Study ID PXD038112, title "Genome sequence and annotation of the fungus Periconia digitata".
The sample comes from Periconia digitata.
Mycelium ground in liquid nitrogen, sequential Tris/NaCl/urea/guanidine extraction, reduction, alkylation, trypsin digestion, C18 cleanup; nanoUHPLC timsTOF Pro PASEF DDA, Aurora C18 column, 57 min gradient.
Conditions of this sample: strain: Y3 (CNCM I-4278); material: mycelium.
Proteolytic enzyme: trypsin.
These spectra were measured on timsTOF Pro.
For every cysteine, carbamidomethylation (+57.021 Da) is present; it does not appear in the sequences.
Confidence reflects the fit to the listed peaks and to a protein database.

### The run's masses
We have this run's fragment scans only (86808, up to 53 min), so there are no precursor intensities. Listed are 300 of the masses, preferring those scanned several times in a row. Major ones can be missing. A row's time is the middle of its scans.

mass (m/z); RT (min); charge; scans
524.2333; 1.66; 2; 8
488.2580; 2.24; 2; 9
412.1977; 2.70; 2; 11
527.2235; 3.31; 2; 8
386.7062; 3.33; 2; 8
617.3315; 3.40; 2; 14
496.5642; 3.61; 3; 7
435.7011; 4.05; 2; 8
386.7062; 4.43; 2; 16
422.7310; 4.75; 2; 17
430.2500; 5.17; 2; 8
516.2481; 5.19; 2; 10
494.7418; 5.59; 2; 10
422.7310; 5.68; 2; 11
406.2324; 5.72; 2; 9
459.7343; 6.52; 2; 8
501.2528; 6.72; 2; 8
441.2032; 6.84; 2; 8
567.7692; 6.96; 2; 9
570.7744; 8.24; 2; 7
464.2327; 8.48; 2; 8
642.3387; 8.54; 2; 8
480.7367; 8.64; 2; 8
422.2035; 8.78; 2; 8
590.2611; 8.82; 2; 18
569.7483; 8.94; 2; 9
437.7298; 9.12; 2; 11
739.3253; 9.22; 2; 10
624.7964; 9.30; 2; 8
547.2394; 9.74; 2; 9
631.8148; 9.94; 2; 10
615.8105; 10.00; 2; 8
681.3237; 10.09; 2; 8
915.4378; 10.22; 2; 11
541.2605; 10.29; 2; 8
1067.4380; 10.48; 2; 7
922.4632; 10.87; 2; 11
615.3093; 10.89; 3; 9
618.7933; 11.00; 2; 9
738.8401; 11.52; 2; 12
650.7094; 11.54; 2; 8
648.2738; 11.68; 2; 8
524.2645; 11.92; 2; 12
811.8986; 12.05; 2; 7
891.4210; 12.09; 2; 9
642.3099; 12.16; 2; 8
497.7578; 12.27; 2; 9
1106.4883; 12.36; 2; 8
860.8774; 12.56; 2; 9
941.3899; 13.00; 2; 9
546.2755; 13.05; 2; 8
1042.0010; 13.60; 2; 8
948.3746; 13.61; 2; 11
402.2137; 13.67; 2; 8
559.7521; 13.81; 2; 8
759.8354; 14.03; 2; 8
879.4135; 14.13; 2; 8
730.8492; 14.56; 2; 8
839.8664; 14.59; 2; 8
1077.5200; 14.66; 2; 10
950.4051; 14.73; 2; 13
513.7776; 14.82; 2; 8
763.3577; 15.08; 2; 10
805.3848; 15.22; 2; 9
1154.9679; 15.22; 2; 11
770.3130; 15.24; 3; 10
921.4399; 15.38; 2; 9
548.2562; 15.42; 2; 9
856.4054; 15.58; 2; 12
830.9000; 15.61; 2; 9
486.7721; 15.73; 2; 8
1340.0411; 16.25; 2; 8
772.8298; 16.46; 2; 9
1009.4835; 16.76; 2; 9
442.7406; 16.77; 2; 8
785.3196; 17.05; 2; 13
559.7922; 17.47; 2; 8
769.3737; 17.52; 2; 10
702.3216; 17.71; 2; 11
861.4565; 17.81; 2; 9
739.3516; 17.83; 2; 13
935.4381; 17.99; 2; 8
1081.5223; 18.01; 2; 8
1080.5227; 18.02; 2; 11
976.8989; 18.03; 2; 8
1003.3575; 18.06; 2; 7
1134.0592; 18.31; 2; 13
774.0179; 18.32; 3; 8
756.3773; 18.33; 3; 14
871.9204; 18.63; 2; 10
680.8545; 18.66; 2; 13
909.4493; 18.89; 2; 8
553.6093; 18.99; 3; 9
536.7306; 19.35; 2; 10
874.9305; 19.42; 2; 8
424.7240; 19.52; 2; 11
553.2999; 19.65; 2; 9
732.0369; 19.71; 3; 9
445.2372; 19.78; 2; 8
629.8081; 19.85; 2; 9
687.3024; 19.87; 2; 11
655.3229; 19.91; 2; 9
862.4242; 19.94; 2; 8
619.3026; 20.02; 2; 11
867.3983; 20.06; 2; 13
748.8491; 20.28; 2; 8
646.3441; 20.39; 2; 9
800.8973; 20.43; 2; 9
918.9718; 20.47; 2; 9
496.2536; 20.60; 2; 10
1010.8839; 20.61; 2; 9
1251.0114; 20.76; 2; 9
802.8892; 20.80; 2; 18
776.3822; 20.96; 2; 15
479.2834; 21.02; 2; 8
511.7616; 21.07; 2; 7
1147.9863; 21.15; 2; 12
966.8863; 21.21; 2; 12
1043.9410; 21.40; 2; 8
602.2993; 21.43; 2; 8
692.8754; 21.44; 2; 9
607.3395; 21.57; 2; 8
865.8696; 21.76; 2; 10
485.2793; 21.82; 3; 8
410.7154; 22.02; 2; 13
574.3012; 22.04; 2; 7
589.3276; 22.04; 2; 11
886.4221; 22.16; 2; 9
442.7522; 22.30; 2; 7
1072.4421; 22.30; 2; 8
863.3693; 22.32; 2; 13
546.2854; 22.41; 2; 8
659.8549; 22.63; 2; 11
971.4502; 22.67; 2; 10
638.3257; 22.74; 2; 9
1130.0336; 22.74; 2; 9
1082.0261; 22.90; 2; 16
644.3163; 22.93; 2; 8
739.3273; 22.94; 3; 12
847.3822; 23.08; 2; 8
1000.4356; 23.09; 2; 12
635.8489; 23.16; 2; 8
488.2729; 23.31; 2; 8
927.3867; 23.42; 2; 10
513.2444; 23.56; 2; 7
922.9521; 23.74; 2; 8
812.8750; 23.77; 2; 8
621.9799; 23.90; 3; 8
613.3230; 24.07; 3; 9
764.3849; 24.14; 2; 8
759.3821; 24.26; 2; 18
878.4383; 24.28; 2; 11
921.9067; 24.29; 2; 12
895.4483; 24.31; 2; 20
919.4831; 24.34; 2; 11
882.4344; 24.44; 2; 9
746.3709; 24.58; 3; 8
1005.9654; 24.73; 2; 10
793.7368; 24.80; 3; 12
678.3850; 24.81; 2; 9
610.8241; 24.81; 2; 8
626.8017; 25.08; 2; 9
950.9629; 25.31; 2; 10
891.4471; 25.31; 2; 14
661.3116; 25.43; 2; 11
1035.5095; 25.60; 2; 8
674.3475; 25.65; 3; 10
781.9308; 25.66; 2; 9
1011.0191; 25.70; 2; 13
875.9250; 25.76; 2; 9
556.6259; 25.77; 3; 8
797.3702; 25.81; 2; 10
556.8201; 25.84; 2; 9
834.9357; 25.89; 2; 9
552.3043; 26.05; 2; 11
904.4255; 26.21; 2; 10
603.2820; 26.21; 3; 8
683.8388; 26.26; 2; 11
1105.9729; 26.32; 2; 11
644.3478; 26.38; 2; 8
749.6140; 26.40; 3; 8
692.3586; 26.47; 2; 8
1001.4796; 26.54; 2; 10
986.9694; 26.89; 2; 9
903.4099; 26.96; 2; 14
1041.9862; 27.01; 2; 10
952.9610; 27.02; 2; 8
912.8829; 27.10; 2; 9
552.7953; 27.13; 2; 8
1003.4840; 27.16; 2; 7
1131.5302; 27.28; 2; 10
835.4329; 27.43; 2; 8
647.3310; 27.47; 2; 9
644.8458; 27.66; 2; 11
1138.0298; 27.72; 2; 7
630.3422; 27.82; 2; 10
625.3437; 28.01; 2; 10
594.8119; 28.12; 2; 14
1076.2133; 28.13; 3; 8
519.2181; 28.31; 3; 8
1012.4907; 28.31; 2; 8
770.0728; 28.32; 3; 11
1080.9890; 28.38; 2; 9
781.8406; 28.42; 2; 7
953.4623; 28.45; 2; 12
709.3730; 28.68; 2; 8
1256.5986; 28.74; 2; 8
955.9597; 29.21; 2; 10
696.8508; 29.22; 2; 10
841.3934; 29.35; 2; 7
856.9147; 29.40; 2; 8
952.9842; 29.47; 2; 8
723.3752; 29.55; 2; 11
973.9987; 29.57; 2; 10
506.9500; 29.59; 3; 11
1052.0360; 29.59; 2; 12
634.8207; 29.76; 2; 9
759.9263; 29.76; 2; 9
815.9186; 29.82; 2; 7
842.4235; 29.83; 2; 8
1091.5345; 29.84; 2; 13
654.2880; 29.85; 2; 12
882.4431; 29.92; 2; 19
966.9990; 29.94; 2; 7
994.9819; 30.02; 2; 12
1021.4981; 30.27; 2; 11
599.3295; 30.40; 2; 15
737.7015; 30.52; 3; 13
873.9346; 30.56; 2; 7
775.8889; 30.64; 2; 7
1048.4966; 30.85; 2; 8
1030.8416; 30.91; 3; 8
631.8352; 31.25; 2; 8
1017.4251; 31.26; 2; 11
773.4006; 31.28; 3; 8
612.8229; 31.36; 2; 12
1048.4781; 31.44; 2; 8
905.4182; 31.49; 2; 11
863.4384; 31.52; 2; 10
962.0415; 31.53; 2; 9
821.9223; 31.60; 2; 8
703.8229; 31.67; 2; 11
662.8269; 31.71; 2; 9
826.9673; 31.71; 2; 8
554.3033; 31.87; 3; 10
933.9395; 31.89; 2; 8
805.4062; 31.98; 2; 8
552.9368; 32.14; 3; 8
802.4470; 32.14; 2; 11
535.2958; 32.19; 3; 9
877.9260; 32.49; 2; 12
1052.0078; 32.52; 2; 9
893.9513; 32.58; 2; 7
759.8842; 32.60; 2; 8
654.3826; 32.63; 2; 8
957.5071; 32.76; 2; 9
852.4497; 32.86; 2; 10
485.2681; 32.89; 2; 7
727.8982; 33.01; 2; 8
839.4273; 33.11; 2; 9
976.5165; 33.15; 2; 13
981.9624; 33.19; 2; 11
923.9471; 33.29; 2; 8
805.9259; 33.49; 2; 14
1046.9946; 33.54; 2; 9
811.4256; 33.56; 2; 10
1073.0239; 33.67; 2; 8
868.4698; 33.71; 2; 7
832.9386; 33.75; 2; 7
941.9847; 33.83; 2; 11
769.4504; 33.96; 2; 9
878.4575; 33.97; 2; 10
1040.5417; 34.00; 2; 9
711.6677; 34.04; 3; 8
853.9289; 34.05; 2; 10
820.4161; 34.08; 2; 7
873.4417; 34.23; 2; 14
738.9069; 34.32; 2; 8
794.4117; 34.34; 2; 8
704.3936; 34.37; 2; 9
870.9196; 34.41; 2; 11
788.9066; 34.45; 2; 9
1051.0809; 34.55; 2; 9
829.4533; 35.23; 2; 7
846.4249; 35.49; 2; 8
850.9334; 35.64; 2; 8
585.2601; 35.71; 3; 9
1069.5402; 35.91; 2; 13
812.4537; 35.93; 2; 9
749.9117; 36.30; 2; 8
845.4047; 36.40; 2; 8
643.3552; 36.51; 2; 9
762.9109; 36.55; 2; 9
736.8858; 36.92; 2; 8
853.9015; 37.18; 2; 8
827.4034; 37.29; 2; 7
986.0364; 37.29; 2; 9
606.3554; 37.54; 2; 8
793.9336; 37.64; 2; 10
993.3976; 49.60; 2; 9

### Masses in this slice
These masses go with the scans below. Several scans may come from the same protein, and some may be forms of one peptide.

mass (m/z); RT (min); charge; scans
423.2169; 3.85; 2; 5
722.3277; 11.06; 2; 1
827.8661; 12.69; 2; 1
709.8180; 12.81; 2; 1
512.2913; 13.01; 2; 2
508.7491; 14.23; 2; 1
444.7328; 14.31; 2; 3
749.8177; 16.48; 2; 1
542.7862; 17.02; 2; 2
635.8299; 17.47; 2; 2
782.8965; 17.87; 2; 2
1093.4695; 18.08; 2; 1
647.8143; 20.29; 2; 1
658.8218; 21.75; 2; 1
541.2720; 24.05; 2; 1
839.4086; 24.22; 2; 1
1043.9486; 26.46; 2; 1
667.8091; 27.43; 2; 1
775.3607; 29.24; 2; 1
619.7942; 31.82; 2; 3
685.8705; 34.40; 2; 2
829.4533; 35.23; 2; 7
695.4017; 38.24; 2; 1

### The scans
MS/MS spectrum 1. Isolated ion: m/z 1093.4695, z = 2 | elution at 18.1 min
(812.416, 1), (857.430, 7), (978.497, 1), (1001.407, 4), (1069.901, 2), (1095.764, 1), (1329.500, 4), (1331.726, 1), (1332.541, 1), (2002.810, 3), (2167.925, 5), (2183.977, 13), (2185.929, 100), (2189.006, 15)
Candidates:
  AIPVASSSGSPPDGDGDDDPSDK (0.60)
What each peak is:
(812.416, 1) (unassigned), (857.430, 7) (b10), (978.497, 1) (unassigned), (1001.407, 4) (y21^2), (1069.901, 2) (unassigned), (1095.764, 1) (unassigned), (1329.500, 4) (y13), (1331.726, 1) (unassigned), (1332.541, 1) (unassigned), (2002.810, 3) (unassigned), (2167.925, 5) (unassigned), (2183.977, 13) (unassigned), (2185.929, 100) (p), (2189.006, 15) (unassigned)

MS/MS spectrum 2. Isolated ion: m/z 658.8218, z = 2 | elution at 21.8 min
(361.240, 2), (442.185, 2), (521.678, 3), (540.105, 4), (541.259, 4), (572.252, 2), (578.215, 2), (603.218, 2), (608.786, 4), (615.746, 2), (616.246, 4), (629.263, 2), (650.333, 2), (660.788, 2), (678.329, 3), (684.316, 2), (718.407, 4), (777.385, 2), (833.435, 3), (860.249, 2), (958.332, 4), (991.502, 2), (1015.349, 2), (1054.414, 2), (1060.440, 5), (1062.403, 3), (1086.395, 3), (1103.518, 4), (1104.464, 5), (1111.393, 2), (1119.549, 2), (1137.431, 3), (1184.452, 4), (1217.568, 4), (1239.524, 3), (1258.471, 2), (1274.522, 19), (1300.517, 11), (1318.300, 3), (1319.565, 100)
Candidates: none found

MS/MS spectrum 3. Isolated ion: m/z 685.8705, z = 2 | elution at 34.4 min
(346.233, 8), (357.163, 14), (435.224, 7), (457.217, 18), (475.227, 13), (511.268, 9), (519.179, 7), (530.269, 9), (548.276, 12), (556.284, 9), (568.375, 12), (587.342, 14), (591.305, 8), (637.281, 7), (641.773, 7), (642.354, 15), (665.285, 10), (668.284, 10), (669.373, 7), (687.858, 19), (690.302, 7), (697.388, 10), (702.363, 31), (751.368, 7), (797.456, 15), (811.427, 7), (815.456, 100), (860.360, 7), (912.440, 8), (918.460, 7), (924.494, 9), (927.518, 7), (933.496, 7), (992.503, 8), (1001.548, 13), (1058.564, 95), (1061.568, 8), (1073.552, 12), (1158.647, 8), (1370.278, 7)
Candidates:
  VGGVGWLDGALGAAK (0.90)
What each peak is:
(346.233, 8) (unassigned), (357.163, 14) (unassigned), (435.224, 7) (unassigned), (457.217, 18) (unassigned), (475.227, 13) (unassigned), (511.268, 9) (unassigned), (519.179, 7) (unassigned), (530.269, 9) (unassigned), (548.276, 12) (unassigned), (556.284, 9) (b6), (568.375, 12) (unassigned), (587.342, 14) (y7), (591.305, 8) (unassigned), (637.281, 7) (unassigned), (641.773, 7) (unassigned), (642.354, 15) (unassigned), (665.285, 10) (unassigned), (668.284, 10) (unassigned), (669.373, 7) (b7), (687.858, 19) (unassigned), (690.302, 7) (unassigned), (697.388, 10) (unassigned), (702.363, 31) (y8), (751.368, 7) (unassigned), (797.456, 15) (y9-H2O), (811.427, 7) (unassigned), (815.456, 100) (y9), (860.360, 7) (unassigned), (912.440, 8) (b10), (918.460, 7) (unassigned), (924.494, 9) (unassigned), (927.518, 7) (unassigned), (933.496, 7) (unassigned), (992.503, 8) (unassigned), (1001.548, 13) (y10), (1058.564, 95) (y11), (1061.568, 8) (unassigned), (1073.552, 12) (unassigned), (1158.647, 8) (unassigned), (1370.278, 7) (unassigned)

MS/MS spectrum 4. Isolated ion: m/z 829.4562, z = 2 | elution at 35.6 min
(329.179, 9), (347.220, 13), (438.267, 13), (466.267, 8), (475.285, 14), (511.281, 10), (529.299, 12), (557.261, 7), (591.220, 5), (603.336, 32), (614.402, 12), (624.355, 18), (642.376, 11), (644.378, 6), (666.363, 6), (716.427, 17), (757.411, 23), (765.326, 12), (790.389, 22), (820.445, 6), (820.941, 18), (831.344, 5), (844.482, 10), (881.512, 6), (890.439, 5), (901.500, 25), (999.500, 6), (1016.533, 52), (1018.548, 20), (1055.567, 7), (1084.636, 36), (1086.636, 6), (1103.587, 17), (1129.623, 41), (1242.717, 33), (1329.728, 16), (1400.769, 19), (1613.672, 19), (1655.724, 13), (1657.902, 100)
Candidates:
  GSIASLLDGQIQQSIK (0.99)
What each peak is:
(329.179, 9) (b4), (347.220, 13) (unassigned), (438.267, 13) (unassigned), (466.267, 8) (unassigned), (475.285, 14) (y4), (511.281, 10) (b6-H2O), (529.299, 12) (b6), (557.261, 7) (unassigned), (591.220, 5) (unassigned), (603.336, 32) (y5), (614.402, 12) (unassigned), (624.355, 18) (unassigned), (642.376, 11) (b7), (644.378, 6) (unassigned), (666.363, 6) (unassigned), (716.427, 17) (y6), (757.411, 23) (b8), (765.326, 12) (unassigned), (790.389, 22) (unassigned), (820.445, 6) (p-H2O^2), (820.941, 18) (p-NH3^2), (831.344, 5) (unassigned), (844.482, 10) (y7), (881.512, 6) (unassigned), (890.439, 5) (unassigned), (901.500, 25) (y8), (999.500, 6) (y9-NH3), (1016.533, 52) (y9), (1018.548, 20) (unassigned), (1055.567, 7) (b11), (1084.636, 36) (unassigned), (1086.636, 6) (unassigned), (1103.587, 17) (unassigned), (1129.623, 41) (y10), (1242.717, 33) (y11), (1329.728, 16) (y12), (1400.769, 19) (y13), (1613.672, 19) (unassigned), (1655.724, 13) (unassigned), (1657.902, 100) (p)

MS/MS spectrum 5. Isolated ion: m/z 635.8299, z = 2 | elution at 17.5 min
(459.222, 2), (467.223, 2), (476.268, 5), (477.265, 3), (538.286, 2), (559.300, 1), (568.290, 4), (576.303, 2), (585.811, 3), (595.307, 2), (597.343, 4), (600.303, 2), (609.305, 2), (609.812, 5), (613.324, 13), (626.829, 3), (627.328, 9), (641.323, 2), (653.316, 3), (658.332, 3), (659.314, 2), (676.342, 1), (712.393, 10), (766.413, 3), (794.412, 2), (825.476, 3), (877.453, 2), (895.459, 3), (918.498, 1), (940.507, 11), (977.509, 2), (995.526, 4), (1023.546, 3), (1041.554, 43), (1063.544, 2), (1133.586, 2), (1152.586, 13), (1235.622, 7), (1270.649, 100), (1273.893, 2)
Candidates:
  TQTDLVHSLEK (0.99)
What each peak is:
(459.222, 2) (unassigned), (467.223, 2) (int(HSLE)), (476.268, 5) (y4), (477.265, 3) (unassigned), (538.286, 2) (unassigned), (559.300, 1) (unassigned), (568.290, 4) (unassigned), (576.303, 2) (y10-H2O^2), (585.811, 3) (unassigned), (595.307, 2) (y5-H2O), (597.343, 4) (unassigned), (600.303, 2) (unassigned), (609.305, 2) (unassigned), (609.812, 5) (unassigned), (613.324, 13) (y5), (626.829, 3) (p-H2O^2), (627.328, 9) (p-NH3^2), (641.323, 2) (b6-NH3), (653.316, 3) (unassigned), (658.332, 3) (b6), (659.314, 2) (unassigned), (676.342, 1) (unassigned), (712.393, 10) (y6), (766.413, 3) (unassigned), (794.412, 2) (unassigned), (825.476, 3) (y7), (877.453, 2) (unassigned), (895.459, 3) (unassigned), (918.498, 1) (unassigned), (940.507, 11) (y8), (977.509, 2) (b9-H2O), (995.526, 4) (b9), (1023.546, 3) (y9-H2O), (1041.554, 43) (y9), (1063.544, 2) (unassigned), (1133.586, 2) (unassigned), (1152.586, 13) (y10-NH3), (1235.622, 7) (unassigned), (1270.649, 100) (p), (1273.893, 2) (unassigned)

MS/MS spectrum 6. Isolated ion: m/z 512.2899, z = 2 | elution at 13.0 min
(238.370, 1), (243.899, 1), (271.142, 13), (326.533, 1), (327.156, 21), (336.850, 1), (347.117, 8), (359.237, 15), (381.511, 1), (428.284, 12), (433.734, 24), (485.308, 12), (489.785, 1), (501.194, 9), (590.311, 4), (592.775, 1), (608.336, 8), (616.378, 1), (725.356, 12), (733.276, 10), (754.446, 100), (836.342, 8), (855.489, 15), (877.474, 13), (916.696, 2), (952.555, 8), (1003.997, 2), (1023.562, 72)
Candidates:
  APTPQTPLAK (0.99)
What each peak is:
(238.370, 1) (unassigned), (243.899, 1) (unassigned), (271.142, 13) (unassigned), (326.533, 1) (unassigned), (327.156, 21) (unassigned), (336.850, 1) (unassigned), (347.117, 8) (unassigned), (359.237, 15) (unassigned), (381.511, 1) (unassigned), (428.284, 12) (y4), (433.734, 24) (unassigned), (485.308, 12) (unassigned), (489.785, 1) (unassigned), (501.194, 9) (unassigned), (590.311, 4) (unassigned), (592.775, 1) (unassigned), (608.336, 8) (int(PQTPLA)), (616.378, 1) (unassigned), (725.356, 12) (unassigned), (733.276, 10) (unassigned), (754.446, 100) (y7), (836.342, 8) (unassigned), (855.489, 15) (y8), (877.474, 13) (b9), (916.696, 2) (unassigned), (952.555, 8) (y9), (1003.997, 2) (unassigned), (1023.562, 72) (unassigned)

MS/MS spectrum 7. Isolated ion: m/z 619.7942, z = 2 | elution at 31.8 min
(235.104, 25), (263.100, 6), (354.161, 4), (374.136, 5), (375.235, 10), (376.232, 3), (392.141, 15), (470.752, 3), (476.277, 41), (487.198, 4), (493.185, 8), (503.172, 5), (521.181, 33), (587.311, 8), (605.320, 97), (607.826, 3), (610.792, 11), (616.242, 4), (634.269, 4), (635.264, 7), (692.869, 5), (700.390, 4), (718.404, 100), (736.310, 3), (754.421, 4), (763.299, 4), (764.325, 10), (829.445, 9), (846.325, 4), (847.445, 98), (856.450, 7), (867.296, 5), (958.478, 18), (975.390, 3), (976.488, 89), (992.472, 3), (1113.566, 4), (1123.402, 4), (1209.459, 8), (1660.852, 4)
Candidates:
  DFEELETSLR (0.99)
What each peak is:
(235.104, 25) (a2), (263.100, 6) (b2), (354.161, 4) (unassigned), (374.136, 5) (b3-H2O), (375.235, 10) (y3), (376.232, 3) (unassigned), (392.141, 15) (b3), (470.752, 3) (unassigned), (476.277, 41) (y4), (487.198, 4) (unassigned), (493.185, 8) (a4), (503.172, 5) (b4-H2O), (521.181, 33) (b4), (587.311, 8) (y5-H2O), (605.320, 97) (y5), (607.826, 3) (unassigned), (610.792, 11) (p-H2O^2), (616.242, 4) (unassigned), (634.269, 4) (b5), (635.264, 7) (unassigned), (692.869, 5) (unassigned), (700.390, 4) (y6-H2O), (718.404, 100) (y6), (736.310, 3) (unassigned), (754.421, 4) (unassigned), (763.299, 4) (b6), (764.325, 10) (unassigned), (829.445, 9) (y7-H2O), (846.325, 4) (unassigned), (847.445, 98) (y7), (856.450, 7) (unassigned), (867.296, 5) (unassigned), (958.478, 18) (y8-H2O), (975.390, 3) (unassigned), (976.488, 89) (y8), (992.472, 3) (unassigned), (1113.566, 4) (unassigned), (1123.402, 4) (unassigned), (1209.459, 8) (unassigned), (1660.852, 4) (unassigned)

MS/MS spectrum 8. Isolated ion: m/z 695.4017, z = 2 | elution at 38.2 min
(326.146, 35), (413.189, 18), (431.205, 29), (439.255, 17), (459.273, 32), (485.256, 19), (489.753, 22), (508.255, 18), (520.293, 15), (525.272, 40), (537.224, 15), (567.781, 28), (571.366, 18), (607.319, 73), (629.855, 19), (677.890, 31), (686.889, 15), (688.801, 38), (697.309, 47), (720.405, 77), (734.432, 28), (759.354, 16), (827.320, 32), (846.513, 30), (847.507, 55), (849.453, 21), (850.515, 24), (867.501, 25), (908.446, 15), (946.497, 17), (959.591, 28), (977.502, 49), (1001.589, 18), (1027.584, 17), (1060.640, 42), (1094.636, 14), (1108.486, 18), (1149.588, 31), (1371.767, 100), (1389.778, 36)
Candidates:
  LSETILTQILMK (0.80)
What each peak is:
(326.146, 35) (unassigned), (413.189, 18) (unassigned), (431.205, 29) (unassigned), (439.255, 17) (unassigned), (459.273, 32) (unassigned), (485.256, 19) (unassigned), (489.753, 22) (unassigned), (508.255, 18) (unassigned), (520.293, 15) (unassigned), (525.272, 40) (unassigned), (537.224, 15) (unassigned), (567.781, 28) (unassigned), (571.366, 18) (unassigned), (607.319, 73) (unassigned), (629.855, 19) (y11-H2O^2), (677.890, 31) (unassigned), (686.889, 15) (p-NH3^2), (688.801, 38) (unassigned), (697.309, 47) (unassigned), (720.405, 77) (unassigned), (734.432, 28) (unassigned), (759.354, 16) (unassigned), (827.320, 32) (unassigned), (846.513, 30) (y7), (847.507, 55) (unassigned), (849.453, 21) (unassigned), (850.515, 24) (unassigned), (867.501, 25) (unassigned), (908.446, 15) (unassigned), (946.497, 17) (unassigned), (959.591, 28) (y8), (977.502, 49) (unassigned), (1001.589, 18) (unassigned), (1027.584, 17) (unassigned), (1060.640, 42) (y9), (1094.636, 14) (b10-H2O), (1108.486, 18) (unassigned), (1149.588, 31) (unassigned), (1371.767, 100) (unassigned), (1389.778, 36) (unassigned)

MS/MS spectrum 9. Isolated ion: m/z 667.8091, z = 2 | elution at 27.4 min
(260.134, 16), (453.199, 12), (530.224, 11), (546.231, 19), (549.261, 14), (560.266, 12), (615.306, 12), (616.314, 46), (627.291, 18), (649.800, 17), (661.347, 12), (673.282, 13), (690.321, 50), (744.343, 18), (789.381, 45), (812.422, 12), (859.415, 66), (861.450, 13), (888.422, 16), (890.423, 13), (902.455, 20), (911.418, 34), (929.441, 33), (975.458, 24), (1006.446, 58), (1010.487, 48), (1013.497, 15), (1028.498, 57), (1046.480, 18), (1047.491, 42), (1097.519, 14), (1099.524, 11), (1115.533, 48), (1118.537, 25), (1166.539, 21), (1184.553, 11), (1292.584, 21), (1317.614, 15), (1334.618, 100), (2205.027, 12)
Candidates:
  ESSELVHFVSSN (0.99)
What each peak is:
(260.134, 16) (unassigned), (453.199, 12) (unassigned), (530.224, 11) (unassigned), (546.231, 19) (b5), (549.261, 14) (b10-H2O^2), (560.266, 12) (unassigned), (615.306, 12) (unassigned), (616.314, 46) (unassigned), (627.291, 18) (b6-H2O), (649.800, 17) (unassigned), (661.347, 12) (unassigned), (673.282, 13) (y6-NH3), (690.321, 50) (y6), (744.343, 18) (unassigned), (789.381, 45) (y7), (812.422, 12) (unassigned), (859.415, 66) (unassigned), (861.450, 13) (unassigned), (888.422, 16) (unassigned), (890.423, 13) (unassigned), (902.455, 20) (y8), (911.418, 34) (b8-H2O), (929.441, 33) (b8), (975.458, 24) (unassigned), (1006.446, 58) (unassigned), (1010.487, 48) (b9-H2O), (1013.497, 15) (y9-H2O), (1028.498, 57) (b9), (1046.480, 18) (unassigned), (1047.491, 42) (unassigned), (1097.519, 14) (b10-H2O), (1099.524, 11) (unassigned), (1115.533, 48) (b10), (1118.537, 25) (y10), (1166.539, 21) (unassigned), (1184.553, 11) (b11-H2O), (1292.584, 21) (unassigned), (1317.614, 15) (unassigned), (1334.618, 100) (p), (2205.027, 12) (unassigned)

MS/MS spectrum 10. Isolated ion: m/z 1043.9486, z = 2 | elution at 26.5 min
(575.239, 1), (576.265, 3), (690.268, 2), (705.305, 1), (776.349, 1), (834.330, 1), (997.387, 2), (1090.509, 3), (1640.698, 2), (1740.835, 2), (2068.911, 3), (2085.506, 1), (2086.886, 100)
Candidates:
  SMLDQDSGYGGSLAEGEASGR (0.90)
What each peak is:
(575.239, 1) (b5), (576.265, 3) (y6), (690.268, 2) (b6), (705.305, 1) (y7), (776.349, 1) (y8), (834.330, 1) (b8), (997.387, 2) (b9), (1090.509, 3) (y12), (1640.698, 2) (y17), (1740.835, 2) (unassigned), (2068.911, 3) (unassigned), (2085.506, 1) (unassigned), (2086.886, 100) (p)

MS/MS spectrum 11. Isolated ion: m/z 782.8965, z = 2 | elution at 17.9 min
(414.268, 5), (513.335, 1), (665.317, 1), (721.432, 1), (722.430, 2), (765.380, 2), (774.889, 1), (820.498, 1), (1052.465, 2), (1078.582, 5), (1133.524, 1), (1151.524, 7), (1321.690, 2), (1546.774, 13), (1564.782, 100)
Candidates:
  ENGSVEEVHAVPLGK (0.90)
What each peak is:
(414.268, 5) (y4), (513.335, 1) (y5), (665.317, 1) (unassigned), (721.432, 1) (y7), (722.430, 2) (unassigned), (765.380, 2) (unassigned), (774.889, 1) (unassigned), (820.498, 1) (y8), (1052.465, 2) (b10), (1078.582, 5) (y10), (1133.524, 1) (b11-H2O), (1151.524, 7) (b11), (1321.690, 2) (y13), (1546.774, 13) (unassigned), (1564.782, 100) (p)

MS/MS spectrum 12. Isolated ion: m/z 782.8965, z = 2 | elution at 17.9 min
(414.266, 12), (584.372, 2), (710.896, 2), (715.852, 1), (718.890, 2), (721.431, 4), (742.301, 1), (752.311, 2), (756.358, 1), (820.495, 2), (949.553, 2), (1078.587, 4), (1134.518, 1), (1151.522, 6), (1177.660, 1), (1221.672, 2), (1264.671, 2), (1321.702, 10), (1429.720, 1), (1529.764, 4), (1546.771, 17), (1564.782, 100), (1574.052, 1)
The same precursor as scan 11 and at about the same time. The peaks in common include that scan's b11, y4, y7, y8, y10 and y13.
Candidates:
  ENGSVEEVHAVPLGK (0.99)
What each peak is:
(414.266, 12) (y4), (584.372, 2) (y6), (710.896, 2) (unassigned), (715.852, 1) (unassigned), (718.890, 2) (unassigned), (721.431, 4) (y7), (742.301, 1) (unassigned), (752.311, 2) (unassigned), (756.358, 1) (unassigned), (820.495, 2) (y8), (949.553, 2) (y9), (1078.587, 4) (y10), (1134.518, 1) (b11-NH3), (1151.522, 6) (b11), (1177.660, 1) (y11), (1221.672, 2) (unassigned), (1264.671, 2) (y12), (1321.702, 10) (y13), (1429.720, 1) (unassigned), (1529.764, 4) (unassigned), (1546.771, 17) (unassigned), (1564.782, 100) (p), (1574.052, 1) (unassigned)

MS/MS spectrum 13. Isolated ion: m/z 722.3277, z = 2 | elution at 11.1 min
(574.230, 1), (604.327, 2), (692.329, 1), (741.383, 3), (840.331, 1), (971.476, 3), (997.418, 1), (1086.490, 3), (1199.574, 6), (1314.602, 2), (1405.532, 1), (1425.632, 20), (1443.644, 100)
Candidates:
  EDLDTEHGVETAK (0.90)
What each peak is:
(574.230, 1) (b5), (604.327, 2) (y6), (692.329, 1) (unassigned), (741.383, 3) (y7), (840.331, 1) (b7), (971.476, 3) (y9), (997.418, 1) (unassigned), (1086.490, 3) (y10), (1199.574, 6) (y11), (1314.602, 2) (y12), (1405.532, 1) (unassigned), (1425.632, 20) (unassigned), (1443.644, 100) (p)

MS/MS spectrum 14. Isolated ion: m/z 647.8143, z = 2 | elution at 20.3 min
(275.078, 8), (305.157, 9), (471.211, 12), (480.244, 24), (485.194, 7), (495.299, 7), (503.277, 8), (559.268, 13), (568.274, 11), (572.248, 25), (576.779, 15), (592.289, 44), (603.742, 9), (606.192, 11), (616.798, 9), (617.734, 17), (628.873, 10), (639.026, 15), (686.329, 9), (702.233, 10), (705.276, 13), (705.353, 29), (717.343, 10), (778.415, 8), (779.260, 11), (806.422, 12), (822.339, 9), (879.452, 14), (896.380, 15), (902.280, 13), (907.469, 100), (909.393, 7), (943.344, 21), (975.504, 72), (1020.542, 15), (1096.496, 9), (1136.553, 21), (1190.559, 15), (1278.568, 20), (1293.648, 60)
Candidates:
  NCLTTIGTCVR (0.90)
What each peak is:
(275.078, 8) (b2), (305.157, 9) (unassigned), (471.211, 12) (unassigned), (480.244, 24) (unassigned), (485.194, 7) (unassigned), (495.299, 7) (unassigned), (503.277, 8) (unassigned), (559.268, 13) (unassigned), (568.274, 11) (unassigned), (572.248, 25) (b5-H2O), (576.779, 15) (unassigned), (592.289, 44) (y5), (603.742, 9) (unassigned), (606.192, 11) (unassigned), (616.798, 9) (unassigned), (617.734, 17) (unassigned), (628.873, 10) (unassigned), (639.026, 15) (unassigned), (686.329, 9) (unassigned), (702.233, 10) (unassigned), (705.276, 13) (unassigned), (705.353, 29) (unassigned), (717.343, 10) (unassigned), (778.415, 8) (unassigned), (779.260, 11) (unassigned), (806.422, 12) (y7), (822.339, 9) (unassigned), (879.452, 14) (unassigned), (896.380, 15) (unassigned), (902.280, 13) (unassigned), (907.469, 100) (y8), (909.393, 7) (unassigned), (943.344, 21) (unassigned), (975.504, 72) (unassigned), (1020.542, 15) (unassigned), (1096.496, 9) (unassigned), (1136.553, 21) (unassigned), (1190.559, 15) (unassigned), (1278.568, 20) (unassigned), (1293.648, 60) (unassigned)

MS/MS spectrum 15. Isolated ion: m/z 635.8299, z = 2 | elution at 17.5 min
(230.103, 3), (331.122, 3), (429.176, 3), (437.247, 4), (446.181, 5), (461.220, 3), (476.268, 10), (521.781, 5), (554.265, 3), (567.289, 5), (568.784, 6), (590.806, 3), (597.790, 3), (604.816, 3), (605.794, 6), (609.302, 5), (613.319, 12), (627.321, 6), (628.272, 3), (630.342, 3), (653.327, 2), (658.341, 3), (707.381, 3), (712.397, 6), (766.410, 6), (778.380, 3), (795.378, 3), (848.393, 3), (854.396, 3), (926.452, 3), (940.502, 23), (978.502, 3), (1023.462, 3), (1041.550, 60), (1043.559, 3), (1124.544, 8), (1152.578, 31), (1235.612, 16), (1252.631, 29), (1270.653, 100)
Same precursor as scan 5 and at about the same time. Recurring here: that scan's b6, y4, y5, y6, y8 and y9.
Candidates:
  TQTDLVHSLEK (0.99)
What each peak is:
(230.103, 3) (unassigned), (331.122, 3) (unassigned), (429.176, 3) (unassigned), (437.247, 4) (int(LVHS)), (446.181, 5) (b4), (461.220, 3) (unassigned), (476.268, 10) (y4), (521.781, 5) (unassigned), (554.265, 3) (b10-NH3^2), (567.289, 5) (unassigned), (568.784, 6) (unassigned), (590.806, 3) (unassigned), (597.790, 3) (unassigned), (604.816, 3) (unassigned), (605.794, 6) (unassigned), (609.302, 5) (unassigned), (613.319, 12) (y5), (627.321, 6) (p-NH3^2), (628.272, 3) (unassigned), (630.342, 3) (a6), (653.327, 2) (unassigned), (658.341, 3) (b6), (707.381, 3) (unassigned), (712.397, 6) (y6), (766.410, 6) (unassigned), (778.380, 3) (b7-NH3), (795.378, 3) (b7), (848.393, 3) (unassigned), (854.396, 3) (unassigned), (926.452, 3) (unassigned), (940.502, 23) (y8), (978.502, 3) (b9-NH3), (1023.462, 3) (unassigned), (1041.550, 60) (y9), (1043.559, 3) (unassigned), (1124.544, 8) (b10), (1152.578, 31) (y10-NH3), (1235.612, 16) (unassigned), (1252.631, 29) (unassigned), (1270.653, 100) (p)

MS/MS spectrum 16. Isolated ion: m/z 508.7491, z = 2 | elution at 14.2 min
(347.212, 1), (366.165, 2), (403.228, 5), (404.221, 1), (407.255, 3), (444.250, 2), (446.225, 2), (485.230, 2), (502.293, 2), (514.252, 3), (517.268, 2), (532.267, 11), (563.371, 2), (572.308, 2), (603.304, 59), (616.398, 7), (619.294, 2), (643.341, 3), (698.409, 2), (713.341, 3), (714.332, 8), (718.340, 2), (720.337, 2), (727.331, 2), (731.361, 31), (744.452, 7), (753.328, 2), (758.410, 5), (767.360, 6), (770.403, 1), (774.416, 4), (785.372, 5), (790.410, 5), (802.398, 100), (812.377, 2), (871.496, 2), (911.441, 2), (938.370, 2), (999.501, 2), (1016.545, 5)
Candidates:
  DVAQAELDR (0.99)
What each peak is:
(347.212, 1) (unassigned), (366.165, 2) (unassigned), (403.228, 5) (y3), (404.221, 1) (unassigned), (407.255, 3) (unassigned), (444.250, 2) (unassigned), (446.225, 2) (unassigned), (485.230, 2) (b5), (502.293, 2) (unassigned), (514.252, 3) (y4-H2O), (517.268, 2) (unassigned), (532.267, 11) (y4), (563.371, 2) (unassigned), (572.308, 2) (unassigned), (603.304, 59) (y5), (616.398, 7) (unassigned), (619.294, 2) (unassigned), (643.341, 3) (unassigned), (698.409, 2) (unassigned), (713.341, 3) (unassigned), (714.332, 8) (y6-NH3), (718.340, 2) (unassigned), (720.337, 2) (unassigned), (727.331, 2) (unassigned), (731.361, 31) (y6), (744.452, 7) (unassigned), (753.328, 2) (unassigned), (758.410, 5) (unassigned), (767.360, 6) (unassigned), (770.403, 1) (unassigned), (774.416, 4) (unassigned), (785.372, 5) (y7-NH3), (790.410, 5) (unassigned), (802.398, 100) (y7), (812.377, 2) (unassigned), (871.496, 2) (unassigned), (911.441, 2) (unassigned), (938.370, 2) (unassigned), (999.501, 2) (unassigned), (1016.545, 5) (unassigned)

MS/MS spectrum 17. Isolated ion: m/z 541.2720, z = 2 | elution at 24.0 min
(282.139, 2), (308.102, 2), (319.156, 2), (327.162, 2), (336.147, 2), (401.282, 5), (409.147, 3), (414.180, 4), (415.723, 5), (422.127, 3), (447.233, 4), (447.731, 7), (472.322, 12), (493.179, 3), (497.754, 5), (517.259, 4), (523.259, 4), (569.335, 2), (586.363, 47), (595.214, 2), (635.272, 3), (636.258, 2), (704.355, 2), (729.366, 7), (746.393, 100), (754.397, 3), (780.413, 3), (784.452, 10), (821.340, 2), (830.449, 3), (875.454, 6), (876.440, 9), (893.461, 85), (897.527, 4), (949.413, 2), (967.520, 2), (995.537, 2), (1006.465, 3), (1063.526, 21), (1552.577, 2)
Candidates:
  STFCNALLR (0.99)
What each peak is:
(282.139, 2) (unassigned), (308.102, 2) (int(FC)), (319.156, 2) (unassigned), (327.162, 2) (unassigned), (336.147, 2) (unassigned), (401.282, 5) (y3), (409.147, 3) (unassigned), (414.180, 4) (unassigned), (415.723, 5) (unassigned), (422.127, 3) (unassigned), (447.233, 4) (y7^2), (447.731, 7) (unassigned), (472.322, 12) (y4), (493.179, 3) (int(FCNA)), (497.754, 5) (y8^2), (517.259, 4) (unassigned), (523.259, 4) (unassigned), (569.335, 2) (y5-NH3), (586.363, 47) (y5), (595.214, 2) (unassigned), (635.272, 3) (unassigned), (636.258, 2) (unassigned), (704.355, 2) (unassigned), (729.366, 7) (y6-NH3), (746.393, 100) (y6), (754.397, 3) (unassigned), (780.413, 3) (unassigned), (784.452, 10) (unassigned), (821.340, 2) (unassigned), (830.449, 3) (unassigned), (875.454, 6) (unassigned), (876.440, 9) (y7-NH3), (893.461, 85) (y7), (897.527, 4) (unassigned), (949.413, 2) (unassigned), (967.520, 2) (unassigned), (995.537, 2) (unassigned), (1006.465, 3) (unassigned), (1063.526, 21) (unassigned), (1552.577, 2) (unassigned)

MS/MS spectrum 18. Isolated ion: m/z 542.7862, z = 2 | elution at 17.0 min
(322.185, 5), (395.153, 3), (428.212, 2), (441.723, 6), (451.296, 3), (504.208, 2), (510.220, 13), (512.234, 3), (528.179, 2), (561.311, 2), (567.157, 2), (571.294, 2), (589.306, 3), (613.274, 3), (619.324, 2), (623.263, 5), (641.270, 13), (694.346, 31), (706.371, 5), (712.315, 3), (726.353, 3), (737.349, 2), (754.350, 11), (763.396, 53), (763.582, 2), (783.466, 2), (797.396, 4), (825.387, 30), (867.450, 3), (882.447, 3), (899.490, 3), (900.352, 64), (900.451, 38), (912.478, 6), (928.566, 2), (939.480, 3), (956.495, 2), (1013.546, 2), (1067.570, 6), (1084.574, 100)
Candidates:
  AIHGSIDMLK (0.99)
What each peak is:
(322.185, 5) (b3), (395.153, 3) (unassigned), (428.212, 2) (unassigned), (441.723, 6) (y8-H2O^2), (451.296, 3) (unassigned), (504.208, 2) (unassigned), (510.220, 13) (unassigned), (512.234, 3) (unassigned), (528.179, 2) (unassigned), (561.311, 2) (b6-H2O), (567.157, 2) (unassigned), (571.294, 2) (unassigned), (589.306, 3) (unassigned), (613.274, 3) (unassigned), (619.324, 2) (unassigned), (623.263, 5) (unassigned), (641.270, 13) (unassigned), (694.346, 31) (b7), (706.371, 5) (y6), (712.315, 3) (unassigned), (726.353, 3) (unassigned), (737.349, 2) (unassigned), (754.350, 11) (unassigned), (763.396, 53) (y7), (763.582, 2) (unassigned), (783.466, 2) (unassigned), (797.396, 4) (a8), (825.387, 30) (b8), (867.450, 3) (unassigned), (882.447, 3) (y8-H2O), (899.490, 3) (unassigned), (900.352, 64) (unassigned), (900.451, 38) (y8), (912.478, 6) (unassigned), (928.566, 2) (unassigned), (939.480, 3) (unassigned), (956.495, 2) (unassigned), (1013.546, 2) (y9), (1067.570, 6) (unassigned), (1084.574, 100) (p)

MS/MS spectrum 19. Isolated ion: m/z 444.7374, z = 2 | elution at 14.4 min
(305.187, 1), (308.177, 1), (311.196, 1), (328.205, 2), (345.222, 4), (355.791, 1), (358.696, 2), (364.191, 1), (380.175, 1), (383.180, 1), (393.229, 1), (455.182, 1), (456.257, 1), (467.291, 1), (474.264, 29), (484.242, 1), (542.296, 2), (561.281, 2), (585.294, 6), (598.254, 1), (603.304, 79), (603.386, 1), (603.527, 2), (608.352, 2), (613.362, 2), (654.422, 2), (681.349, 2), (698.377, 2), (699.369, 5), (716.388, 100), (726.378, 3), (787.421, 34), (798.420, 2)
Candidates:
  TALEEGLR (0.99)
What each peak is:
(305.187, 1) (unassigned), (308.177, 1) (unassigned), (311.196, 1) (unassigned), (328.205, 2) (unassigned), (345.222, 4) (y3), (355.791, 1) (unassigned), (358.696, 2) (y6^2), (364.191, 1) (unassigned), (380.175, 1) (unassigned), (383.180, 1) (unassigned), (393.229, 1) (unassigned), (455.182, 1) (unassigned), (456.257, 1) (y4-H2O), (467.291, 1) (unassigned), (474.264, 29) (y4), (484.242, 1) (unassigned), (542.296, 2) (unassigned), (561.281, 2) (unassigned), (585.294, 6) (y5-H2O), (598.254, 1) (unassigned), (603.304, 79) (y5), (603.386, 1) (unassigned), (603.527, 2) (unassigned), (608.352, 2) (unassigned), (613.362, 2) (unassigned), (654.422, 2) (unassigned), (681.349, 2) (unassigned), (698.377, 2) (y6-H2O), (699.369, 5) (y6-NH3), (716.388, 100) (y6), (726.378, 3) (unassigned), (787.421, 34) (y7), (798.420, 2) (unassigned)

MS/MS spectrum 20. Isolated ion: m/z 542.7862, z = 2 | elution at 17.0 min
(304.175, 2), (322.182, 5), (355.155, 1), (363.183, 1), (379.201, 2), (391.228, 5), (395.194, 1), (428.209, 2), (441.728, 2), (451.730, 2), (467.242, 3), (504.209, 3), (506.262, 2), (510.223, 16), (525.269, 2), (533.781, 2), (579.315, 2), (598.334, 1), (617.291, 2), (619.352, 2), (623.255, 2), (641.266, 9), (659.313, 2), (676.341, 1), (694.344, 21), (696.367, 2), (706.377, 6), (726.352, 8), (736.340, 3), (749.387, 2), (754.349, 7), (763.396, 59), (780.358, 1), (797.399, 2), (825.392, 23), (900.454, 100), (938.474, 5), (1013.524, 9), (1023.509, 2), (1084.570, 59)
Same precursor as scan 18 and at about the same time. Shared peaks include scan 18's b3, b7, b8, y6, y7, y8 and y9.
Candidates:
  AIHGSIDMLK (0.99)
What each peak is:
(304.175, 2) (b3-H2O), (322.182, 5) (b3), (355.155, 1) (unassigned), (363.183, 1) (unassigned), (379.201, 2) (b4), (391.228, 5) (y3), (395.194, 1) (unassigned), (428.209, 2) (unassigned), (441.728, 2) (y8-H2O^2), (451.730, 2) (unassigned), (467.242, 3) (unassigned), (504.209, 3) (unassigned), (506.262, 2) (y4), (510.223, 16) (unassigned), (525.269, 2) (unassigned), (533.781, 2) (p-H2O^2), (579.315, 2) (b6), (598.334, 1) (unassigned), (617.291, 2) (unassigned), (619.352, 2) (y5), (623.255, 2) (unassigned), (641.266, 9) (unassigned), (659.313, 2) (unassigned), (676.341, 1) (b7-H2O), (694.344, 21) (b7), (696.367, 2) (unassigned), (706.377, 6) (y6), (726.352, 8) (unassigned), (736.340, 3) (unassigned), (749.387, 2) (unassigned), (754.349, 7) (unassigned), (763.396, 59) (y7), (780.358, 1) (unassigned), (797.399, 2) (unassigned), (825.392, 23) (b8), (900.454, 100) (y8), (938.474, 5) (b9), (1013.524, 9) (y9), (1023.509, 2) (unassigned), (1084.570, 59) (p)

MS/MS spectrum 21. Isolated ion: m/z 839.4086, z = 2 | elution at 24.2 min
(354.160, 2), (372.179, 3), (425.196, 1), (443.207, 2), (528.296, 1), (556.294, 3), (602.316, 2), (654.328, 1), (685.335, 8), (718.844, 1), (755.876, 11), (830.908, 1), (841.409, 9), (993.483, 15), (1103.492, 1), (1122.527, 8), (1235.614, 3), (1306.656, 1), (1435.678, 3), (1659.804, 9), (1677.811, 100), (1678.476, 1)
Candidates:
  EIEALEPEFEESKK (0.90)
What each peak is:
(354.160, 2) (b3-H2O), (372.179, 3) (b3), (425.196, 1) (b4-H2O), (443.207, 2) (b4), (528.296, 1) (a5), (556.294, 3) (b5), (602.316, 2) (y5-H2O), (654.328, 1) (unassigned), (685.335, 8) (b6), (718.844, 1) (unassigned), (755.876, 11) (unassigned), (830.908, 1) (p-NH3^2), (841.409, 9) (unassigned), (993.483, 15) (y8), (1103.492, 1) (unassigned), (1122.527, 8) (y9), (1235.614, 3) (y10), (1306.656, 1) (y11), (1435.678, 3) (y12), (1659.804, 9) (unassigned), (1677.811, 100) (p), (1678.476, 1) (unassigned)

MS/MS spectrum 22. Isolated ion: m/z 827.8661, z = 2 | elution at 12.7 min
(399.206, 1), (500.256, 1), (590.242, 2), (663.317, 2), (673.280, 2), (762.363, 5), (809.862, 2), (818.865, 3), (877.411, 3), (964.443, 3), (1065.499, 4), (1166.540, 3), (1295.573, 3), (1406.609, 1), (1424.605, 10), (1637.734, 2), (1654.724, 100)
Candidates:
  MVEETTSDVYTHSR (0.99)
What each peak is:
(399.206, 1) (y3), (500.256, 1) (y4), (590.242, 2) (b5), (663.317, 2) (y5), (673.280, 2) (b6-H2O), (762.363, 5) (y13^2), (809.862, 2) (unassigned), (818.865, 3) (p-H2O^2), (877.411, 3) (y7), (964.443, 3) (y8), (1065.499, 4) (y9), (1166.540, 3) (y10), (1295.573, 3) (y11), (1406.609, 1) (y12-H2O), (1424.605, 10) (y12), (1637.734, 2) (unassigned), (1654.724, 100) (p)

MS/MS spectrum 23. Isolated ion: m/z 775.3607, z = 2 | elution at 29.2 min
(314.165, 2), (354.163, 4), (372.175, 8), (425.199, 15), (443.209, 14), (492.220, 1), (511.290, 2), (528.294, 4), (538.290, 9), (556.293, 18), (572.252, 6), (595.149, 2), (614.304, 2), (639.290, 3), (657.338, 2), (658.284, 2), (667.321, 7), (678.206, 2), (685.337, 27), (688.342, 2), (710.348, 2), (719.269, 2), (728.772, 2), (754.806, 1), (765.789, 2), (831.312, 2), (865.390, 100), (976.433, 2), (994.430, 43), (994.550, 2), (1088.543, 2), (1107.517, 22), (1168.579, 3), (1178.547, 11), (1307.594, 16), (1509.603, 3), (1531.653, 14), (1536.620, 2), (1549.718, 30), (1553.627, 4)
Compared with scan 21, the neutral mass is about 128.10 Da lighter. Recurring here: that scan's b3, b4, b5 and b6. Moved by the same mass: that scan's y8 to 865.390 (y7 here), y9 to 994.430 (y8 here), y10 to 1107.517 (y9 here), y11 to 1178.547 (y10 here), y12 to 1307.594 (y11 here).
Candidates:
  EIEALEPEFEESK (0.99)
What each peak is:
(314.165, 2) (unassigned), (354.163, 4) (b3-H2O), (372.175, 8) (b3), (425.199, 15) (b4-H2O), (443.209, 14) (b4), (492.220, 1) (y4), (511.290, 2) (unassigned), (528.294, 4) (unassigned), (538.290, 9) (b5-H2O), (556.293, 18) (b5), (572.252, 6) (unassigned), (595.149, 2) (unassigned), (614.304, 2) (unassigned), (639.290, 3) (y5), (657.338, 2) (a6), (658.284, 2) (unassigned), (667.321, 7) (b6-H2O), (678.206, 2) (unassigned), (685.337, 27) (b6), (688.342, 2) (unassigned), (710.348, 2) (unassigned), (719.269, 2) (unassigned), (728.772, 2) (unassigned), (754.806, 1) (unassigned), (765.789, 2) (unassigned), (831.312, 2) (unassigned), (865.390, 100) (y7), (976.433, 2) (y8-H2O), (994.430, 43) (y8), (994.550, 2) (unassigned), (1088.543, 2) (unassigned), (1107.517, 22) (y9), (1168.579, 3) (unassigned), (1178.547, 11) (y10), (1307.594, 16) (y11), (1509.603, 3) (unassigned), (1531.653, 14) (unassigned), (1536.620, 2) (unassigned), (1549.718, 30) (p), (1553.627, 4) (unassigned)

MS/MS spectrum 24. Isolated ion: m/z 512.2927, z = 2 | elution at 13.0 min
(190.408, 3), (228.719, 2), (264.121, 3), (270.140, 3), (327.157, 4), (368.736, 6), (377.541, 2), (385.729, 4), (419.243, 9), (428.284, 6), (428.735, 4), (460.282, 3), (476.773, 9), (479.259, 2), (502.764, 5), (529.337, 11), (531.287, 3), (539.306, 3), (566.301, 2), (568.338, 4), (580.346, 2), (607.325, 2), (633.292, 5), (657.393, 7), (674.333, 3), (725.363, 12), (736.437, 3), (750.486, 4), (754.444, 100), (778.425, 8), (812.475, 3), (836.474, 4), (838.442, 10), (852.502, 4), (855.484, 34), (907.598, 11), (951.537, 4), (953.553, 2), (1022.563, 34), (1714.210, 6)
Same precursor as scan 6 and at about the same time. The peaks in common include scan 6's y4, y7 and y8.
Candidates:
  APTPQTPLAK (0.99)
What each peak is:
(190.408, 3) (unassigned), (228.719, 2) (unassigned), (264.121, 3) (unassigned), (270.140, 3) (b3), (327.157, 4) (unassigned), (368.736, 6) (unassigned), (377.541, 2) (unassigned), (385.729, 4) (unassigned), (419.243, 9) (y8-H2O^2), (428.284, 6) (y4), (428.735, 4) (unassigned), (460.282, 3) (unassigned), (476.773, 9) (y9^2), (479.259, 2) (unassigned), (502.764, 5) (unassigned), (529.337, 11) (y5), (531.287, 3) (unassigned), (539.306, 3) (unassigned), (566.301, 2) (unassigned), (568.338, 4) (unassigned), (580.346, 2) (unassigned), (607.325, 2) (unassigned), (633.292, 5) (unassigned), (657.393, 7) (y6), (674.333, 3) (unassigned), (725.363, 12) (unassigned), (736.437, 3) (y7-H2O), (750.486, 4) (unassigned), (754.444, 100) (y7), (778.425, 8) (unassigned), (812.475, 3) (unassigned), (836.474, 4) (unassigned), (838.442, 10) (unassigned), (852.502, 4) (unassigned), (855.484, 34) (y8), (907.598, 11) (unassigned), (951.537, 4) (unassigned), (953.553, 2) (unassigned), (1022.563, 34) (unassigned), (1714.210, 6) (unassigned)

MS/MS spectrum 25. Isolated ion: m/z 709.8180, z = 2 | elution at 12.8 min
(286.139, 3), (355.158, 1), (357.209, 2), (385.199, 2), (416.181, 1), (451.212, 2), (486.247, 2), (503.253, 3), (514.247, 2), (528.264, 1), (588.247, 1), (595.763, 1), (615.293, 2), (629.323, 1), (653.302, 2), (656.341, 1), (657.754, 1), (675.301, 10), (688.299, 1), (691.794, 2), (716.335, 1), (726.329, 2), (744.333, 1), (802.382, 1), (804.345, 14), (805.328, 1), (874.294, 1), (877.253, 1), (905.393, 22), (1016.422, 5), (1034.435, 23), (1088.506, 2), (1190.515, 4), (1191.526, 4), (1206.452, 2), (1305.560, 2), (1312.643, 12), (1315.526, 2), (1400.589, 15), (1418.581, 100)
Candidates:
  LDGVETEGDQEAR (0.99)
What each peak is:
(286.139, 3) (b3), (355.158, 1) (unassigned), (357.209, 2) (a4), (385.199, 2) (b4), (416.181, 1) (unassigned), (451.212, 2) (unassigned), (486.247, 2) (unassigned), (503.253, 3) (y4), (514.247, 2) (b5), (528.264, 1) (unassigned), (588.247, 1) (unassigned), (595.763, 1) (y11^2), (615.293, 2) (b6), (629.323, 1) (unassigned), (653.302, 2) (unassigned), (656.341, 1) (unassigned), (657.754, 1) (unassigned), (675.301, 10) (y6), (688.299, 1) (unassigned), (691.794, 2) (unassigned), (716.335, 1) (unassigned), (726.329, 2) (b7-H2O), (744.333, 1) (b7), (802.382, 1) (unassigned), (804.345, 14) (y7), (805.328, 1) (unassigned), (874.294, 1) (unassigned), (877.253, 1) (unassigned), (905.393, 22) (y8), (1016.422, 5) (y9-H2O), (1034.435, 23) (y9), (1088.506, 2) (unassigned), (1190.515, 4) (y11), (1191.526, 4) (y11 M+1), (1206.452, 2) (unassigned), (1305.560, 2) (y12), (1312.643, 12) (unassigned), (1315.526, 2) (unassigned), (1400.589, 15) (unassigned), (1418.581, 100) (unassigned)

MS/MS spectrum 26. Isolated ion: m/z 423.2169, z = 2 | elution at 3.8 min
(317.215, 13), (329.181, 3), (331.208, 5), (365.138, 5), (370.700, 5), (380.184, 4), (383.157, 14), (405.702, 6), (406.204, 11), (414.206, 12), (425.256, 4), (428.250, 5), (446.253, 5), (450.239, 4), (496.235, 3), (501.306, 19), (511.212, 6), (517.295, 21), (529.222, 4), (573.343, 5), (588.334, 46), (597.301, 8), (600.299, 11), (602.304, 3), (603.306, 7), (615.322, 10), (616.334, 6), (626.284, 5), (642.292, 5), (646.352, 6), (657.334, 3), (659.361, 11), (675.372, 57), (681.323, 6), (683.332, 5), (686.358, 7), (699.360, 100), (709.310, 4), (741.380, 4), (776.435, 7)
Candidates: no confident match

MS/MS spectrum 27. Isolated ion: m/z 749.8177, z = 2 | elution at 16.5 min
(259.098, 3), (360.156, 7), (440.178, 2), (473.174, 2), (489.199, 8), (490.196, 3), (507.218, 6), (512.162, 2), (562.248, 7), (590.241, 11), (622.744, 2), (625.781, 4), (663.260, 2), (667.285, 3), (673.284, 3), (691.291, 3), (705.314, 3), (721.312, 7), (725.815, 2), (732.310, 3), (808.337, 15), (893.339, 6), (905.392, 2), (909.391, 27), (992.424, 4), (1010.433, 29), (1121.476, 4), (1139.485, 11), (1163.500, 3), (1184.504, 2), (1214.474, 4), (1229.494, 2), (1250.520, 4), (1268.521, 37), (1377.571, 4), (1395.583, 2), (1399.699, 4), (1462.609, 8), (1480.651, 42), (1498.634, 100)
Against scan 22, the neutral mass is about 156.10 Da lighter. Recurring here: that scan's b5. Moved by the same mass: that scan's y5 to 507.218 (y4 here), y7 to 721.312 (y6 here), y8 to 808.337 (y7 here), y9 to 909.391 (y8 here), y10 to 1010.433 (y9 here).
Candidates:
  MVEETTSDVYTHS (0.99)
What each peak is:
(259.098, 3) (unassigned), (360.156, 7) (b3), (440.178, 2) (unassigned), (473.174, 2) (unassigned), (489.199, 8) (b4), (490.196, 3) (unassigned), (507.218, 6) (y4), (512.162, 2) (unassigned), (562.248, 7) (a5), (590.241, 11) (b5), (622.744, 2) (unassigned), (625.781, 4) (unassigned), (663.260, 2) (unassigned), (667.285, 3) (unassigned), (673.284, 3) (b6-H2O), (691.291, 3) (b6), (705.314, 3) (unassigned), (721.312, 7) (y6), (725.815, 2) (unassigned), (732.310, 3) (unassigned), (808.337, 15) (y7), (893.339, 6) (b8), (905.392, 2) (unassigned), (909.391, 27) (y8), (992.424, 4) (b9), (1010.433, 29) (y9), (1121.476, 4) (y10-H2O), (1139.485, 11) (y10), (1163.500, 3) (unassigned), (1184.504, 2) (unassigned), (1214.474, 4) (unassigned), (1229.494, 2) (unassigned), (1250.520, 4) (y11-H2O), (1268.521, 37) (y11), (1377.571, 4) (unassigned), (1395.583, 2) (unassigned), (1399.699, 4) (unassigned), (1462.609, 8) (unassigned), (1480.651, 42) (unassigned), (1498.634, 100) (p)

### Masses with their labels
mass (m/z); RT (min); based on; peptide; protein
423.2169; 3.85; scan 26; unknown; -
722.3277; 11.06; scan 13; EDLDTEHGVETAK; Uncharacterized protein (A0A9W4U7C4)
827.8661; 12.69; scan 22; MVEETTSDVYTHSR; Dynamin-type G domain-containing protein (A0A9W4XIA1)
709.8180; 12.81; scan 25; LDGVETEGDQEAR; BAG domain-containing protein (A0A9W4UB68)
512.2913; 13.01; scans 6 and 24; APTPQTPLAK; BAG domain-containing protein (A0A9W4UB68)
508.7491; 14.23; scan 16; DVAQAELDR; Dynamin-type G domain-containing protein (A0A9W4XIA1)
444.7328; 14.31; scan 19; TALEEGLR; BAG domain-containing protein (A0A9W4UB68)
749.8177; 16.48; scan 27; MVEETTSDVYTHS; Dynamin-type G domain-containing protein (A0A9W4XIA1)
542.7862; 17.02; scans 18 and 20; AIHGSIDMLK; Dynamin-type G domain-containing protein (A0A9W4XIA1)
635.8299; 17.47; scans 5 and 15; TQTDLVHSLEK; Dynamin-type G domain-containing protein (A0A9W4XIA1)
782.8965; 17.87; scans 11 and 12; ENGSVEEVHAVPLGK; Dynamin-type G domain-containing protein (A0A9W4XIA1)
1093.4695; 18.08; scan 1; AIPVASSSGSPPDGDGDDDPSDK (uncertain); Dynamin-type G domain-containing protein (A0A9W4XIA1), if the peptide is right
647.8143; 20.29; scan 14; NCLTTIGTCVR; Uncharacterized protein (A0A9W4U7C4)
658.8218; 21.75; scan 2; unknown; -
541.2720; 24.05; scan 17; STFCNALLR; Dynamin-type G domain-containing protein (A0A9W4XIA1)
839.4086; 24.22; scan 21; EIEALEPEFEESKK; Dynamin-type G domain-containing protein (A0A9W4XIA1)
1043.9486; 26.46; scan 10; SMLDQDSGYGGSLAEGEASGR; Dynamin-type G domain-containing protein (A0A9W4XIA1)
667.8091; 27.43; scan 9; ESSELVHFVSSN; Dynamin-type G domain-containing protein (A0A9W4XIA1)
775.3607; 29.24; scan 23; EIEALEPEFEESK; Dynamin-type G domain-containing protein (A0A9W4XIA1)
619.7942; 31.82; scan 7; DFEELETSLR; Dynamin-type G domain-containing protein (A0A9W4XIA1)
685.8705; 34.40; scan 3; VGGVGWLDGALGAAK; Dynamin-type G domain-containing protein (A0A9W4XIA1)
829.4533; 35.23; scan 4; GSIASLLDGQIQQSIK; Dynamin-type G domain-containing protein (A0A9W4XIA1)
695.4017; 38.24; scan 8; LSETILTQILMK (uncertain); BAG domain-containing protein (A0A9W4UB68), if the peptide is right

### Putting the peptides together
- Scans 3, 4, 5, 7, 9, 10, 11, 12, 15, 16, 17, 18, 20, 21, 22, 23 and 27: 14 peptides of Dynamin-type G domain-containing protein (PDIGIT_LOCUS5686, A0A9W4XIA1). These scans cover residues 44-64, 114-123, 231-257, 284-292, 315-329, 472-483, 517-526, 561-569, 573-586, 598-611 and 748-762 of its 899 residues. Scan 1 may belong here too.
- Scans 6, 19, 24 and 25: 3 peptides of BAG domain-containing protein (PDIGIT_LOCUS6119, A0A9W4UB68). These scans cover residues 241-248, 360-369 and 418-430 of its 452 residues. Scan 8 may belong here too.
- Scans 13 and 14: 2 peptides of Uncharacterized protein (PDIGIT_LOCUS3217, A0A9W4U7C4). These scans cover residues 100-110 and 202-214 of its 391 residues.